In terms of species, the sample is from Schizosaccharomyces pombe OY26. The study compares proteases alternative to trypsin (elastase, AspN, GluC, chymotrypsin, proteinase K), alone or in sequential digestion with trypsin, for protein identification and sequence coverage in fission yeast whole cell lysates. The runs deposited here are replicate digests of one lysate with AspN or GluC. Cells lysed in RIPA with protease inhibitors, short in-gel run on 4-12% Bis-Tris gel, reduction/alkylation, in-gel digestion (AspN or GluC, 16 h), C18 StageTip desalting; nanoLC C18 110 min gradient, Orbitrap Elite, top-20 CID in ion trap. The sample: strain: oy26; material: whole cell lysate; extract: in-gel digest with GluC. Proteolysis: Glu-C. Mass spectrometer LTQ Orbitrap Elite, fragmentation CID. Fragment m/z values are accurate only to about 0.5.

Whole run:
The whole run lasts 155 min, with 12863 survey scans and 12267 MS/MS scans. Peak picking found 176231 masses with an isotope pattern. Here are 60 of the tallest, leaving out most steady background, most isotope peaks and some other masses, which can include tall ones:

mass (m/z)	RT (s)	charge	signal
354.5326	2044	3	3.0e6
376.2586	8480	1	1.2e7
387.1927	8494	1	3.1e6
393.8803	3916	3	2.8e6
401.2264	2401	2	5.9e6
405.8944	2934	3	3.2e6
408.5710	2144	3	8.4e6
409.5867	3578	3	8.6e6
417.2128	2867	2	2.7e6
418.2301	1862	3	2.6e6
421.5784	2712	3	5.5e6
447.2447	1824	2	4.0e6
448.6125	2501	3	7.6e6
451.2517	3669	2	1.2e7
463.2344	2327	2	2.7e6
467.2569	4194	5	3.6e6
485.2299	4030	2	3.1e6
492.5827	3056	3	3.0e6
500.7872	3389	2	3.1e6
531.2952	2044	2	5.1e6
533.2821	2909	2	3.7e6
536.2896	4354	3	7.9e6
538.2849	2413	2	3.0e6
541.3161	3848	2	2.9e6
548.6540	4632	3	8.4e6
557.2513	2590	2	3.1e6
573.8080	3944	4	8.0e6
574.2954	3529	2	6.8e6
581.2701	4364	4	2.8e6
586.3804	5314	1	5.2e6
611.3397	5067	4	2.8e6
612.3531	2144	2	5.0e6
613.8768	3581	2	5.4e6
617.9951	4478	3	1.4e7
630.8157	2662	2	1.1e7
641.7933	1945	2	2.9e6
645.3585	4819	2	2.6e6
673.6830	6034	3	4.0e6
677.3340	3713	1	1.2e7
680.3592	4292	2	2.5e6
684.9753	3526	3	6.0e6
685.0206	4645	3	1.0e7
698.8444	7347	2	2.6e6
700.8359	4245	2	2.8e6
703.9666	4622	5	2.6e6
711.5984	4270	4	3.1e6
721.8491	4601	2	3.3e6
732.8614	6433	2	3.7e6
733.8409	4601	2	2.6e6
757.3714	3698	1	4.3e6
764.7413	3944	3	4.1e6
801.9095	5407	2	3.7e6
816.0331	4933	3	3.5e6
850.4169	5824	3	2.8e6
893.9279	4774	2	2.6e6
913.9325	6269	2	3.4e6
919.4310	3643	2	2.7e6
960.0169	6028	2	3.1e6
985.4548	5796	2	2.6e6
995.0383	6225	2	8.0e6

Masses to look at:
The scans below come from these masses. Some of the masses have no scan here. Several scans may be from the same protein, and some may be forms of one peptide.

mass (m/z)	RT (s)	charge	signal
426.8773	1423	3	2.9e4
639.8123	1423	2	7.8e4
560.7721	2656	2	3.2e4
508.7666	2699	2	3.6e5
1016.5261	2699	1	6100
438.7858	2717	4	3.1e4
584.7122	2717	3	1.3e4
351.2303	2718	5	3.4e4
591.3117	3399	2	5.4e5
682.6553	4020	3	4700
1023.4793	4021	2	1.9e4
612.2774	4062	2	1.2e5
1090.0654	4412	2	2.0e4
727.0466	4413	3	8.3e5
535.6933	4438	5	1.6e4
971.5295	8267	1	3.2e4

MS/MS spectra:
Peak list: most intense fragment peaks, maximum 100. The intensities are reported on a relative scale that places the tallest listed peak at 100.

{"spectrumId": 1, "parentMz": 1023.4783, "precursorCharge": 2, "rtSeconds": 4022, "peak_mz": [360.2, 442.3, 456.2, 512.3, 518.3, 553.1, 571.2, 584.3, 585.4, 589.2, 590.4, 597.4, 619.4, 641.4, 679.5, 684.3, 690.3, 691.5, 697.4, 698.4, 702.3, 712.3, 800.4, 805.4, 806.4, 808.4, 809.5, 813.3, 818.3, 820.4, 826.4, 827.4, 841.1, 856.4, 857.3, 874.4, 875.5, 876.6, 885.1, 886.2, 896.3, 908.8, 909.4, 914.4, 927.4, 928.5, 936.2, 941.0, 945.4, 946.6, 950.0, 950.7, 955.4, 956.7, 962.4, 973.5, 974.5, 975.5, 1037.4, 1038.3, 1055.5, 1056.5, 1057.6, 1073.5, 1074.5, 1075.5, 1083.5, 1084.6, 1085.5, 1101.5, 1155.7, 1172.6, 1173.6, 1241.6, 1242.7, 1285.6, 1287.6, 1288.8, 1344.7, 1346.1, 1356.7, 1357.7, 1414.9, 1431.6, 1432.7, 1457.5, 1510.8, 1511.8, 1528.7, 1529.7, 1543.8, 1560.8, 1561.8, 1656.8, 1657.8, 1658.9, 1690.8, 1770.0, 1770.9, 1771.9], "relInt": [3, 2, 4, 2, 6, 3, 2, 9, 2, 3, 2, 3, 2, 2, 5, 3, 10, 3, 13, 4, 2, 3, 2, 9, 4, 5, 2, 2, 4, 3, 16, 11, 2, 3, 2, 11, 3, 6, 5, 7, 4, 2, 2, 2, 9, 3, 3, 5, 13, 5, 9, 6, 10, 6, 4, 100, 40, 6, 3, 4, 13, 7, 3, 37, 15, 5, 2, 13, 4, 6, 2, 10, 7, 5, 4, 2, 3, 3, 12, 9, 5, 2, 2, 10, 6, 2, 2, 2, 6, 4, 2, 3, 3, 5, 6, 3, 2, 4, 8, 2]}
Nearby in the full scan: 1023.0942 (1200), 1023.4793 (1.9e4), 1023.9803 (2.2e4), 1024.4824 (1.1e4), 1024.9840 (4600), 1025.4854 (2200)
What each peak is: y4 (518.3) | y5 (589.2) | y6 (690.3) | y7 (805.4) | y9 (973.5) | y10 (1101.5) | y11 (1172.6) | y12 (1287.6) | y13 (1344.7) | y14 (1431.6) | y15 (1560.8) | b7 (702.3) | b9 (874.4) | b10 (945.4) | b11 (1073.5) | b13 (1241.6) | b14 (1356.7) | b16 (1528.7) | b17 (1656.8) | b18 (1770.0) | b19++ (950.0) | y5-H2O (571.2) | y9-H2O (955.4) | y10-H2O (1083.5) | b6-H2O (597.4) | b7-H2O (684.3) | b9-H2O (856.4) | b10-H2O (927.4) | b11-H2O (1055.5) | y6 13C (691.5) | y7 13C (806.4) | b9 13C (875.5) | b10-H2O 13C (928.5) | b10 13C (946.6) | y9 13C (974.5) | b11 13C (1074.5) | y11 13C (1173.6) | b13 13C (1242.7) | y12 13C (1288.8) | b14 13C (1357.7) | y14 13C (1432.7) | b16 13C (1529.7) | b17 13C (1657.8)
Interpretation: AAITEESGDAQPADTAKIEE, probability 99%
From: Nascent polypeptide-associated complex subunit alpha (egd2, P87147)

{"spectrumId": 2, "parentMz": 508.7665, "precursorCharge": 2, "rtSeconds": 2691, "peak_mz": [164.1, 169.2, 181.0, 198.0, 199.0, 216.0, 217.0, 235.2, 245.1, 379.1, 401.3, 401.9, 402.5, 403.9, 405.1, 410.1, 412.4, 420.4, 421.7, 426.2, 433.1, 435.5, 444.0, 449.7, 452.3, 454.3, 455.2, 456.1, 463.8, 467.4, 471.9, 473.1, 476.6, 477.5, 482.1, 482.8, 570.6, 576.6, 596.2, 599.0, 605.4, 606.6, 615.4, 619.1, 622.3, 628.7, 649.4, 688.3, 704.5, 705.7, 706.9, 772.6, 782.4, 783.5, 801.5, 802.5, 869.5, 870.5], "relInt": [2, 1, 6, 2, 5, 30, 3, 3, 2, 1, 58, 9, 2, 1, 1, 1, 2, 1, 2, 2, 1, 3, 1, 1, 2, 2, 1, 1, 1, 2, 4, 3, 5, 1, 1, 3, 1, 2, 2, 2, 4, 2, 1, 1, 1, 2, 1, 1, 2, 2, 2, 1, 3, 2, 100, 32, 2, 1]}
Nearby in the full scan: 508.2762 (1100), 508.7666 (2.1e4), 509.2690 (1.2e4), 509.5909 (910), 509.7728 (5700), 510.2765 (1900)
What each peak is: y2 (235.2) | y5 (605.4) | y6 (704.5) | y7 (801.5) | y7++ (401.3) | b2 (216.0) | b7 (782.4) | b8++ (435.5) | b2-NH3 (199.0) | y5 13C (606.6) | y7 13C (802.5)
Interpretation: SQPVEKISE, probability 99%
From: Nascent polypeptide-associated complex subunit alpha (egd2, P87147)

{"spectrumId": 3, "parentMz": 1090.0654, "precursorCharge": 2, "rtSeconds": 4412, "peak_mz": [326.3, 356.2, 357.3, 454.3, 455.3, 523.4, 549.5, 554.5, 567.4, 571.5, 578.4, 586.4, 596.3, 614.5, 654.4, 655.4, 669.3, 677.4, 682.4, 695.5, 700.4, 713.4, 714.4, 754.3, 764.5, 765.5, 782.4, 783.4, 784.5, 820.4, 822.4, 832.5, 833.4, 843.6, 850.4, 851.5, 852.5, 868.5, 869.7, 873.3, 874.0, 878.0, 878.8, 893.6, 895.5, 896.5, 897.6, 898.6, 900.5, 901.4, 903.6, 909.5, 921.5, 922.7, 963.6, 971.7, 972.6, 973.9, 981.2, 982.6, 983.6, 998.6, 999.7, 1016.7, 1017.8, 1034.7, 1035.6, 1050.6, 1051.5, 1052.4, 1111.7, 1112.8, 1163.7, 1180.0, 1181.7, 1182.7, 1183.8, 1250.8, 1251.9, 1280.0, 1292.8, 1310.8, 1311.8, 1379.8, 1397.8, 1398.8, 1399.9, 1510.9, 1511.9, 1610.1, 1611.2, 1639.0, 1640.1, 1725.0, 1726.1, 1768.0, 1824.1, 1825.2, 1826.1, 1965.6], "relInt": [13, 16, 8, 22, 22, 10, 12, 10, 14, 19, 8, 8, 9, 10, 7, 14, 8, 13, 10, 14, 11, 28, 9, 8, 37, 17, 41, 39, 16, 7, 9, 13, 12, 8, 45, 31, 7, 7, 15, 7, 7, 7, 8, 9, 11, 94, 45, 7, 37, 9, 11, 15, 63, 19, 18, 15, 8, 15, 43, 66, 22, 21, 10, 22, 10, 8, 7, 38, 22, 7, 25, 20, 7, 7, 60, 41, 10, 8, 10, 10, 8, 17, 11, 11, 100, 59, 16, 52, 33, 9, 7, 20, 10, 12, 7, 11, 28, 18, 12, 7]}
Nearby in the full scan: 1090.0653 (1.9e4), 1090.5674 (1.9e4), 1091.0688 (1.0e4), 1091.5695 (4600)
Compared with scan 2, the neutral mass is about 1162.60 Da heavier. Shared peaks include scan 2's b7. Moved by the same mass, divided by the ion's charge: that scan's b8++ to 1016.7 (b20++ here), y2 to 1397.8 (y14 here), y5 to 1768.0 (y17 here), y7++ to 982.6 (y19++ here).
What each peak is: y3 (356.2) | y4 (455.3) | y5 (554.5) | y6 (655.4) | y8 (843.6) | y9 (900.5) | y10 (971.7) | y12 (1181.7) | y13 (1310.8) | y14 (1397.8) | y15 (1510.9) | y16 (1639.0) | y17 (1768.0) | y19++ (982.6) | b6 (669.3) | b7 (782.4) | b8 (869.7) | b9 (998.6) | b10 (1111.7) | b17 (1725.0) | b18 (1824.1) | b19++ (981.2) | b20++ (1016.7) | y12-H2O (1163.7) | y13-H2O (1292.8) | b5-H2O (523.4) | b7-H2O (764.5) | y9 13C (901.4) | y10 13C (972.6) | b9 13C (999.7) | b10 13C (1112.8) | y12 13C (1182.7) | y13 13C (1311.8) | y14 13C (1398.8) | y15 13C (1511.9) | y16 13C (1640.1) | b17 13C (1726.1) | b18 13C (1825.2)
Interpretation: SQPVEKISELPAGSTTVVHAE, probability 99%
From: Nascent polypeptide-associated complex subunit alpha (egd2, P87147)

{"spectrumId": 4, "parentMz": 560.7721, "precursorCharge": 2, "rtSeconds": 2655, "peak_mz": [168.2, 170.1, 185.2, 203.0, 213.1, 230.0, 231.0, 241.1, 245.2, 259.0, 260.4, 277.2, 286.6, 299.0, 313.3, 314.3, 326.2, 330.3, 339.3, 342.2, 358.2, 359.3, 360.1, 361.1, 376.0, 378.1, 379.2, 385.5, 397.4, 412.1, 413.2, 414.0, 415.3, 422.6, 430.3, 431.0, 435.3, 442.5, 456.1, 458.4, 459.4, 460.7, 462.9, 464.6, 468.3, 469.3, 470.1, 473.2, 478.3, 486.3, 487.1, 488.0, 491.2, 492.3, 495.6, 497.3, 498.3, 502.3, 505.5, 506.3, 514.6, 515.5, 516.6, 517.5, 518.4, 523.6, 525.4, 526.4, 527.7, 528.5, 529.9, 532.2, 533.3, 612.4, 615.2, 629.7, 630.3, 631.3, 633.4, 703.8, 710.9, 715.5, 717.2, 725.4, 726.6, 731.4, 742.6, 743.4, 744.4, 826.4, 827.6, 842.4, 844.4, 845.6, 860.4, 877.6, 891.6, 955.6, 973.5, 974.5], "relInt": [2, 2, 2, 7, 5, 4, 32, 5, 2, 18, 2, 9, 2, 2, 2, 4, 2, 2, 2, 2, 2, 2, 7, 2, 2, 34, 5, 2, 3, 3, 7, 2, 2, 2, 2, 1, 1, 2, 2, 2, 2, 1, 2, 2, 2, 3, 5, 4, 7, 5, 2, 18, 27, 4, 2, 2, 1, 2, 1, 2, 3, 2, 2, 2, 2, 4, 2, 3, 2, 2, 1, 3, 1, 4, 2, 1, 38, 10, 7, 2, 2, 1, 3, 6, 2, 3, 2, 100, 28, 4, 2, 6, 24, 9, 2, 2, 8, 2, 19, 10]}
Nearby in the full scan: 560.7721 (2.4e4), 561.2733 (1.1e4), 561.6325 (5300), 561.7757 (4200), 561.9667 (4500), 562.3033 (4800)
What each peak is: y2 (277.2) | y3 (378.1) | y4 (491.2) | y6 (633.4) | b3 (359.3) | b6 (630.3) | b7 (743.4) | b8 (844.4) | b9 (973.5) | y2-H2O (259.0) | y3-H2O (360.1) | y4-H2O (473.2) | b2-NH3 (213.1) | b3-NH3 (342.2) | b6-H2O (612.4) | b7-H2O (725.4) | b8-H2O (826.4) | y3-H2O 13C (361.1) | y3 13C (379.2) | y4 13C (492.3) | b6 13C (631.3) | b8-H2O 13C (827.6) | b8 13C (845.6) | b9 13C (974.5)
Interpretation: TKEEAAITEE, probability 99%
From: Nascent polypeptide-associated complex subunit alpha (egd2, P87147)

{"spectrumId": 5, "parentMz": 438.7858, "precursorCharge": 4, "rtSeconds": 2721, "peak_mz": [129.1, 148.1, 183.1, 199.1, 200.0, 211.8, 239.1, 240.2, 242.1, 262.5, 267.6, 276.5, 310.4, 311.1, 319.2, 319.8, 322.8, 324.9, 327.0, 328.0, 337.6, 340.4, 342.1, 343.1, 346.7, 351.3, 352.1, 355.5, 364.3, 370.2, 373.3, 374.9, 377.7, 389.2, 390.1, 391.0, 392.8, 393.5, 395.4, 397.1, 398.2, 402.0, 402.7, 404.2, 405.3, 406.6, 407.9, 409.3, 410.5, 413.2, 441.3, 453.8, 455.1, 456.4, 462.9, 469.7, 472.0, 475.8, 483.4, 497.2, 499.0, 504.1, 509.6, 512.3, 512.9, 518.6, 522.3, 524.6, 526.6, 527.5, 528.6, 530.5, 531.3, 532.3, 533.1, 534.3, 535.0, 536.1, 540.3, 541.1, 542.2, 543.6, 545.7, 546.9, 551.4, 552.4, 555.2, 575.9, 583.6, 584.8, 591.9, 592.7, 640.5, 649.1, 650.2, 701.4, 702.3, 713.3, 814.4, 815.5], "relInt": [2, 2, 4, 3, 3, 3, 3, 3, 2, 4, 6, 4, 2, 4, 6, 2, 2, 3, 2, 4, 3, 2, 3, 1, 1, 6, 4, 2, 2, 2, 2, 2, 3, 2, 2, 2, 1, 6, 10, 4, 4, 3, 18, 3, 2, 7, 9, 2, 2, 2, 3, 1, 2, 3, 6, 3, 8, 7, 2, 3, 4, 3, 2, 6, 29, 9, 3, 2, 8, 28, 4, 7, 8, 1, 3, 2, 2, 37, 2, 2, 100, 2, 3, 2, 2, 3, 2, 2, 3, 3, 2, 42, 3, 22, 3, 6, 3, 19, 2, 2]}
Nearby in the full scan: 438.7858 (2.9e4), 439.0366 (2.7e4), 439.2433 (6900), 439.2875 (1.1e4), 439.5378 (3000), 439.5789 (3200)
What each peak is: y4 (531.3) | y6 (701.4) | y7++ (407.9) | y8++ (472.0) | y9++ (536.1) | y10++ (592.7) | y10+++ (395.4) | y11++ (649.1) | y12++ (713.3) | y13+++ (518.6) | y14+++ (542.2) | b4 (456.4) | b9++ (526.6) | y4 13C (532.3) | y6 13C (702.3)
Interpretation: KAQKLIQKLGLKRVE, probability 99%
From: Nascent polypeptide-associated complex subunit alpha (egd2, P87147)

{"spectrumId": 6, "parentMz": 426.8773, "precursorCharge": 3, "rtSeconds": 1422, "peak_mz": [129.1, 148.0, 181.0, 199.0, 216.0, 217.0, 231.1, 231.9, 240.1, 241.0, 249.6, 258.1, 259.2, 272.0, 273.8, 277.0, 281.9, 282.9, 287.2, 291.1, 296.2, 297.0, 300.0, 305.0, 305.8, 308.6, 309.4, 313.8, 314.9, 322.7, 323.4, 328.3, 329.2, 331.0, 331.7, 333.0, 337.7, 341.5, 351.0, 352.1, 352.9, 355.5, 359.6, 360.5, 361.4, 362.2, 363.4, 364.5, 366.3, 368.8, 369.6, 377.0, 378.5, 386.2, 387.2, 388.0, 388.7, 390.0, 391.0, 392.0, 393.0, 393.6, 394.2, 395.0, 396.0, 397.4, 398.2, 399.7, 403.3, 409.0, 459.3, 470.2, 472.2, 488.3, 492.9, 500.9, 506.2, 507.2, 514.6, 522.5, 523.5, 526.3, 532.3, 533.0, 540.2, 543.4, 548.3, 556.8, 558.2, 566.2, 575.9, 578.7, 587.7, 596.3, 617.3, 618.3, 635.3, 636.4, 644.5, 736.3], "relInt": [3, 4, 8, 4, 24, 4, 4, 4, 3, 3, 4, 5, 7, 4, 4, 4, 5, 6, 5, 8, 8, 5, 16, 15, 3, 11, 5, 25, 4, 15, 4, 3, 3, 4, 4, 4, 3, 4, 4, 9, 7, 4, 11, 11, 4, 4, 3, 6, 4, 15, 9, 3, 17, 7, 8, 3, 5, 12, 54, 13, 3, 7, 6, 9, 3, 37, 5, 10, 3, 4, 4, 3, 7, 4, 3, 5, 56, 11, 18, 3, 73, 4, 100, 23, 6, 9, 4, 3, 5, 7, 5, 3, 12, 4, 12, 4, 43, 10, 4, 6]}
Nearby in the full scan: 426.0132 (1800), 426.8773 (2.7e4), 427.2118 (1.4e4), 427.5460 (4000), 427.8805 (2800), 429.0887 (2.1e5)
What each peak is: y1 (148.0) | y2 (277.0) | y4 (506.2) | y5 (635.3) | y6 (736.3) | y6++ (368.8) | y9++ (532.3) | b2 (216.0) | b4 (472.2) | b5 (543.4) | b6++ (322.7) | y9-H2O++ (523.5) | b6-H2O++ (313.8) | y4 13C (507.2) | y5 13C (636.4)
Interpretation: SQKQATETKEE, probability 99%
From: Nascent polypeptide-associated complex subunit alpha (egd2, P87147)

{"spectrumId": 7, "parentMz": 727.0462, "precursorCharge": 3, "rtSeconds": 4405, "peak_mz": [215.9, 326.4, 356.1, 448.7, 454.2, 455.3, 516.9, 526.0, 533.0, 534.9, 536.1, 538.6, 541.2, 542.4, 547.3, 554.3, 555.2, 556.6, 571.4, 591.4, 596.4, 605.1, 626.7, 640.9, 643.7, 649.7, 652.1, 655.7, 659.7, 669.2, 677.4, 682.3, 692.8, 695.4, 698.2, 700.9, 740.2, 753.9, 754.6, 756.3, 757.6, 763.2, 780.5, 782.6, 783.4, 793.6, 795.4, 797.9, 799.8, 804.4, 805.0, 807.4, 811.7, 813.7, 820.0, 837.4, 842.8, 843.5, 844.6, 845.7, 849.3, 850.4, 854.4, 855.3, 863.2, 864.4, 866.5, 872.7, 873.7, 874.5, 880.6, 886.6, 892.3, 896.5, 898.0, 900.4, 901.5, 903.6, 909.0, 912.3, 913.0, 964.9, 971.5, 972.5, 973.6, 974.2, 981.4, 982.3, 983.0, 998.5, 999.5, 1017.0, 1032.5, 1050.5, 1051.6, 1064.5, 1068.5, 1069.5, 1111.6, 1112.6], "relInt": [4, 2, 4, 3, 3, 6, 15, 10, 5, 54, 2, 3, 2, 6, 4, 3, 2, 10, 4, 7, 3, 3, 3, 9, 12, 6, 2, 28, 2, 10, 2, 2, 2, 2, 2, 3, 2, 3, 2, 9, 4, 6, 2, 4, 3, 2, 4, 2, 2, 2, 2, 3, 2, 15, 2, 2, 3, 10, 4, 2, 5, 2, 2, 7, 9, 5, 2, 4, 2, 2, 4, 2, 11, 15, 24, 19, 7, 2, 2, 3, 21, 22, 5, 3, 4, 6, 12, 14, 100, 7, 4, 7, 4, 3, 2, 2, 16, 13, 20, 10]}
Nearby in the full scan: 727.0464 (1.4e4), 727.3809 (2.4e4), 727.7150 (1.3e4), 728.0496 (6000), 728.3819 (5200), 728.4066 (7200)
The same neutral mass as scan 3, in a different charge state and at about the same time. The peaks in common include scan 3's b10, y3, y4, y5, y8, y9, y10 and y19++.
What each peak is: y3 (356.1) | y4 (455.3) | y5 (554.3) | y7 (756.3) | y8 (843.5) | y9 (900.4) | y10 (971.5) | y11 (1068.5) | y11++ (534.9) | y12++ (591.4) | y16++ (820.0) | y19++ (982.3) | b2 (215.9) | b5 (541.2) | b9 (998.5) | b10 (1111.6) | b10++ (556.6) | b16++ (813.7) | b17++ (863.2) | b18++ (913.0) | y11-H2O++ (526.0) | y13++ or y19+++ (655.7) | b6 or b13++ (669.2) | b19++ or b9-NH3 (981.4) | y8 13C (844.6) | y9 13C (901.5) | y10 13C (972.5) | b9 13C (999.5) | y11 13C (1069.5) | b10 13C (1112.6)
Interpretation: SQPVEKISELPAGSTTVVHAE, probability 99%
From: Nascent polypeptide-associated complex subunit alpha (egd2, P87147)

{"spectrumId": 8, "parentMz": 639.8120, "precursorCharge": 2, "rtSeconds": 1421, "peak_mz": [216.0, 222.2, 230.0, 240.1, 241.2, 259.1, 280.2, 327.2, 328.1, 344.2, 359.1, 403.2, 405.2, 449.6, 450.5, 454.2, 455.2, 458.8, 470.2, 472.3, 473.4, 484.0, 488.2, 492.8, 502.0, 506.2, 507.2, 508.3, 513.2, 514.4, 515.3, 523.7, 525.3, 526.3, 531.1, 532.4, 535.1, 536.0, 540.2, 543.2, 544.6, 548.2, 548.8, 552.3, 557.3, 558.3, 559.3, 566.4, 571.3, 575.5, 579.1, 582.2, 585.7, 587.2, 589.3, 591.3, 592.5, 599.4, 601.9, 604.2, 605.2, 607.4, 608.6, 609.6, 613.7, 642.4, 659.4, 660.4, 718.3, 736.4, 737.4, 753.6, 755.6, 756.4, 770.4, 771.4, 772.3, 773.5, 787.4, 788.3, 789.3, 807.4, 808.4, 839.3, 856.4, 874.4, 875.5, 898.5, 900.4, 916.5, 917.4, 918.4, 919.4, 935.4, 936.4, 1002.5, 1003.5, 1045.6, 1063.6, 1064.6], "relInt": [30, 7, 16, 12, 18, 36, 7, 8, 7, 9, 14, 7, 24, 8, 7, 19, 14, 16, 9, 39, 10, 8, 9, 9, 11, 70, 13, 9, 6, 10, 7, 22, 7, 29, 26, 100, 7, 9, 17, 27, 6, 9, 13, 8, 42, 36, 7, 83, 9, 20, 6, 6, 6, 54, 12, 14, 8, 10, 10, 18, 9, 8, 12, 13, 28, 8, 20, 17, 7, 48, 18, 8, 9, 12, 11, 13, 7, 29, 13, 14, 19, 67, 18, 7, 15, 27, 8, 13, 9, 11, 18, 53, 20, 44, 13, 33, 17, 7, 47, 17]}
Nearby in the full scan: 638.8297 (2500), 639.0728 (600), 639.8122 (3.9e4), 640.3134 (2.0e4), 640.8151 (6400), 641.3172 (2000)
Same neutral mass as scan 6, in a different charge state and at about the same time. Recurring here: that scan's b2, b4, b5, y4, y6 and y9++.
What each peak is: y3 (405.2) | y4 (506.2) | y6 (736.4) | y7 (807.4) | y8 (935.4) | y9 (1063.6) | y9++ (532.4) | b2 (216.0) | b3 (344.2) | b4 (472.3) | b5 (543.2) | b7 (773.5) | b8 (874.4) | b9 (1002.5) | b10++ (566.4) | y2-H2O (259.1) | y4-H2O (488.2) | y6-H2O (718.3) | y7-H2O (789.3) | y8-H2O (917.4) | y8-NH3 (918.4) | y9-H2O (1045.6) | b3-NH3 (327.2) | b4-H2O (454.2) | b5-H2O (525.3) | b5-NH3 (526.3) | b7-NH3 (756.4) | b8-H2O (856.4) | b4 13C (473.4) | y4 13C (507.2) | y6 13C (737.4) | y7 13C (808.4) | b8 13C (875.5) | y8-NH3 13C (919.4) | y8 13C (936.4) | b9 13C (1003.5) | y9 13C (1064.6)
Interpretation: SQKQATETKEE, probability 99%
From: Nascent polypeptide-associated complex subunit alpha (egd2, P87147)

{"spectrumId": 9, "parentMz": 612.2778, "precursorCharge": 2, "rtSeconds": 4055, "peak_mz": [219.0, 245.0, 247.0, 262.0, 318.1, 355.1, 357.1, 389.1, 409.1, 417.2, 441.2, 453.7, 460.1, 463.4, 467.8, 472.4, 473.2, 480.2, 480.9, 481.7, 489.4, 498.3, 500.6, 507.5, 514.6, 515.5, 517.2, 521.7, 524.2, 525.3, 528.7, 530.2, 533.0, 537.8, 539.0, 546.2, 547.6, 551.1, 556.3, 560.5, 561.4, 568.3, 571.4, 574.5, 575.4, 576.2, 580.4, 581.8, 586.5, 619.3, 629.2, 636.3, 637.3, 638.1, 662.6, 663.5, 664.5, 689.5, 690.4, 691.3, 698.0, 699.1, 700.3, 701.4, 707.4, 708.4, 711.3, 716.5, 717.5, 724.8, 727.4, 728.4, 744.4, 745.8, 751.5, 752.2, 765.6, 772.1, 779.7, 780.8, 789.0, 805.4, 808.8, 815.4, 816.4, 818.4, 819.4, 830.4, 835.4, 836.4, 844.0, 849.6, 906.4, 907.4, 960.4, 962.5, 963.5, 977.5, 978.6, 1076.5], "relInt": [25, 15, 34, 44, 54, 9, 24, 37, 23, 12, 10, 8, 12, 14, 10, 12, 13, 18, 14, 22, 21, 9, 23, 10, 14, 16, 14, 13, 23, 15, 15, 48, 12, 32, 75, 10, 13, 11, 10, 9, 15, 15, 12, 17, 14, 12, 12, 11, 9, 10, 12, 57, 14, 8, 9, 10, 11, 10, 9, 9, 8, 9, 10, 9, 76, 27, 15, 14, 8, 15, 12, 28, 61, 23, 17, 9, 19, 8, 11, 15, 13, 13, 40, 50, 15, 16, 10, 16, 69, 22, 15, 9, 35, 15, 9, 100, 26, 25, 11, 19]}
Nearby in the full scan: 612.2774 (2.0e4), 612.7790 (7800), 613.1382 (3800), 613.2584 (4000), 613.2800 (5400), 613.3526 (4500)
What each peak is: y2 (262.0) | y3 (409.1) | y4 (480.2) | y5 (636.3) | y6 (707.4) | y7 (835.4) | y8 (906.4) | y9 (977.5) | b2 (247.0) | b3 (318.1) | b4 (389.1) | b5 (517.2) | b7 (744.4) | b8 (815.4) | b9 (962.5) | b10 (1076.5) | b10++ (539.0) | y5-NH3 (619.3) | y9-NH3 (960.4) | a2 (219.0) | y5 13C (637.3) | y6 13C (708.4) | b8 13C (816.4) | y7 13C (836.4) | y8 13C (907.4) | b9 13C (963.5) | y9 13C (978.6)
Interpretation: DMAAQARAFNE, probability 99%
From: Nascent polypeptide-associated complex subunit alpha (egd2, P87147)

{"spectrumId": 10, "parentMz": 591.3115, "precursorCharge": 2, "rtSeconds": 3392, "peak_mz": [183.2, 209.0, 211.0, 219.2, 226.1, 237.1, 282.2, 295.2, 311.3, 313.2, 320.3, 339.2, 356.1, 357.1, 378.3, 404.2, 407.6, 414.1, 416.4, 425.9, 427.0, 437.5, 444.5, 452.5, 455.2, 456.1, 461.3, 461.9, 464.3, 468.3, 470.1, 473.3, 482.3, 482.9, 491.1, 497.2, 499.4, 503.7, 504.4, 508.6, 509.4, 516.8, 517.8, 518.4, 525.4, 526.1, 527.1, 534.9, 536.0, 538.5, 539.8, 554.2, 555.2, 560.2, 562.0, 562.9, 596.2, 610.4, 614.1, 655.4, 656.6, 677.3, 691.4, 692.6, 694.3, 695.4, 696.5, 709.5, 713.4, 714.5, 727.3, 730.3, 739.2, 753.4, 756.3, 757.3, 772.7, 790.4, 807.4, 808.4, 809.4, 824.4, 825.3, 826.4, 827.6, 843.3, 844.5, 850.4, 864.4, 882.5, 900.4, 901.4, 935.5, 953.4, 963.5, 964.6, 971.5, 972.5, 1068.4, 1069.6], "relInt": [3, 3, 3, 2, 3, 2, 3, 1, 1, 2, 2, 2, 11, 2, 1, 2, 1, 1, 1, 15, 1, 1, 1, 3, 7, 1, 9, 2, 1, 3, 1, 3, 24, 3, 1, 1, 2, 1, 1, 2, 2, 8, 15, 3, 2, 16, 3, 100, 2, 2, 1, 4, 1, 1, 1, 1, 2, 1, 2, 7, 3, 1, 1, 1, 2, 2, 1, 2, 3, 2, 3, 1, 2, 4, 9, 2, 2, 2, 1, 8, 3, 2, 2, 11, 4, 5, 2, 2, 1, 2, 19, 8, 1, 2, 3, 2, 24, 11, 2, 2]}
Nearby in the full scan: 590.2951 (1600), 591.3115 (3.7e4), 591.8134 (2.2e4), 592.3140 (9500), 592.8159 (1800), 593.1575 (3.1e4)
Against scan 3, this peptide measures about 997.51 Da lighter. The peaks in common include scan 3's y3, y4, y5, y6, y8, y9 and y10. Shifted by that mass, divided by the ion's charge: scan 3's b17 to 727.3 (b8 here), b18 to 826.4 (b9 here), b19++ to 482.3 (b10++ here), b20++ to 517.8 (b11++ here).
What each peak is: y2 (219.2) | y3 (356.1) | y4 (455.2) | y5 (554.2) | y6 (655.4) | y7 (756.3) | y8 (843.3) | y9 (900.4) | y10 (971.5) | y11++ (534.9) | b2 (211.0) | b3 (282.2) | b4 (339.2) | b8 (727.3) | b9 (826.4) | b10 (963.5) | b10++ (482.3) | b11++ (517.8) | b9-H2O (808.4) | a2 (183.2) | y3 13C (357.1) | y4 13C (456.1) | y5 13C (555.2) | y7 13C (757.3) | b9-H2O 13C (809.4) | b9 13C (827.6) | y9 13C (901.4) | b10 13C (964.6) | y10 13C (972.5)
Interpretation: LPAGSTTVVHAE, probability 99%
From: Nascent polypeptide-associated complex subunit alpha (egd2, P87147)

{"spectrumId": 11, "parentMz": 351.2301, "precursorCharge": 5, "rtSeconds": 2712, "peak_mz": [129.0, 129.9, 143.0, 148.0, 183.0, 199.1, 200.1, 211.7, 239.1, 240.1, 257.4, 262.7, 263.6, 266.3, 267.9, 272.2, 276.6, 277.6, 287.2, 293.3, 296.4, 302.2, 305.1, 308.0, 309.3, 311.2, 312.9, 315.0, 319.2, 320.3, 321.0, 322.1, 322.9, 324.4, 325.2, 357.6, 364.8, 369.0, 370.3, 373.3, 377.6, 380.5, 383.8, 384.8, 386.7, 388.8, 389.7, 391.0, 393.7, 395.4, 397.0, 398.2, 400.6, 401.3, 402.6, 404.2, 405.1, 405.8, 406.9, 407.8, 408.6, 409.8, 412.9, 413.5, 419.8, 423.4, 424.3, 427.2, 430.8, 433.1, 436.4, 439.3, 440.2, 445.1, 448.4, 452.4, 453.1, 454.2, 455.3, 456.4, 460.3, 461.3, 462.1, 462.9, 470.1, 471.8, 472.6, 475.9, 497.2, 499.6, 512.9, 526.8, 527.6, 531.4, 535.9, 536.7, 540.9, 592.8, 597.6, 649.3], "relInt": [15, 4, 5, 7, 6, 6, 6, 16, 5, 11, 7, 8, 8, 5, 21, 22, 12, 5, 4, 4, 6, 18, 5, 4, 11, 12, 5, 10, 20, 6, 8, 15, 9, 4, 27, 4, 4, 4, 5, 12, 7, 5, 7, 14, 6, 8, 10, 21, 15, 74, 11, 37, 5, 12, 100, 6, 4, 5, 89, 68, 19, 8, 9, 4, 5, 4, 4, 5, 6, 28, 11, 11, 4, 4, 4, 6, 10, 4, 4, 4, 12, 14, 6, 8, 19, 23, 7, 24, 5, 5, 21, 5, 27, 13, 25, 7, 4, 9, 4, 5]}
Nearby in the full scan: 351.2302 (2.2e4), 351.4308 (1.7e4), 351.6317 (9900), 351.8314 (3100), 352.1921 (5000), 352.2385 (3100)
The same neutral mass as scan 5, in a different charge state and at about the same time. Recurring here: scan 5's b4, y4, y8++ and y10+++.
What each peak is: y1 (148.0) | y4 (531.4) | y8++ (471.8) | y10+++ (395.4) | b4 (456.4) | b3-NH3 (311.2) | b4-NH3 (439.3) | y9++ or b14+++ (535.9) | b4-NH3 13C (440.2)
Interpretation: KAQKLIQKLGLKRVE, probability 99%
From: Nascent polypeptide-associated complex subunit alpha (egd2, P87147)

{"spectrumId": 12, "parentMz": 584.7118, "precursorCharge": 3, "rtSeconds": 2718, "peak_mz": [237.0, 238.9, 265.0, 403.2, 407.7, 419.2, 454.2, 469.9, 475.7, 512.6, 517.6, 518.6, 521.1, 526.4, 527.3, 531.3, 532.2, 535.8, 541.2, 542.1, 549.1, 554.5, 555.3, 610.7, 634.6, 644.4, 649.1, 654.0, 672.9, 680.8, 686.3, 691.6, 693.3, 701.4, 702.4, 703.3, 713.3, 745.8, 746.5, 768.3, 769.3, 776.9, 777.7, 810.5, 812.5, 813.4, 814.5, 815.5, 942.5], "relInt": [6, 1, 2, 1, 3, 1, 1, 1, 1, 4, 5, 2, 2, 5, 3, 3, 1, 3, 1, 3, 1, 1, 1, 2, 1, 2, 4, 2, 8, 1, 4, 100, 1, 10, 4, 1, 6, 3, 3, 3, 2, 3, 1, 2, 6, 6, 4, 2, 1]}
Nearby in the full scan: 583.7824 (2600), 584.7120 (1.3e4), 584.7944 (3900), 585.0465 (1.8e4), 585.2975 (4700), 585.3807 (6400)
Same neutral mass as scan 5, at another charge and at about the same time. The peaks in common include scan 5's b9++, y4, y6, y7++ and y11++.
What each peak is: y4 (531.3) | y6 (701.4) | y7++ (407.7) | y11++ (649.1) | y13++ (776.9) | y14++ (812.5) | b9++ (526.4) | y4 13C (532.2) | y6 13C (702.4)
Interpretation: KAQKLIQKLGLKRVE, probability 99%
From: Nascent polypeptide-associated complex subunit alpha (egd2, P87147)

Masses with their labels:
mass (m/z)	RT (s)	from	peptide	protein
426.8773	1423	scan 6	SQKQATETKEE	egd2
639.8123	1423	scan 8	SQKQATETKEE	egd2
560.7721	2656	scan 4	TKEEAAITEE	egd2
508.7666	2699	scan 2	SQPVEKISE	egd2
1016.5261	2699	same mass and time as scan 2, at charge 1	SQPVEKISE	egd2
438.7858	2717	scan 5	KAQKLIQKLGLKRVE	egd2
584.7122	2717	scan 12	KAQKLIQKLGLKRVE	egd2
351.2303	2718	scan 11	KAQKLIQKLGLKRVE	egd2
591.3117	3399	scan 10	LPAGSTTVVHAE	egd2
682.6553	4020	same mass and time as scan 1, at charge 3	AAITEESGDAQPADTAKIEE	egd2
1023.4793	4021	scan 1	AAITEESGDAQPADTAKIEE	egd2
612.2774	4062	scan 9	DMAAQARAFNE	egd2
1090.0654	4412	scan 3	SQPVEKISELPAGSTTVVHAE	egd2
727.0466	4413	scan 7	SQPVEKISELPAGSTTVVHAE	egd2
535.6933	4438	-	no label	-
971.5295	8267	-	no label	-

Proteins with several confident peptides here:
- Scans 1, 2, 3, 4, 5, 6, 7, 8, 9, 10, 11 and 12: 8 peptides of Nascent polypeptide-associated complex subunit alpha (egd2, P87147). These scans cover residues 5-40 and 80-121 of its 173 residues.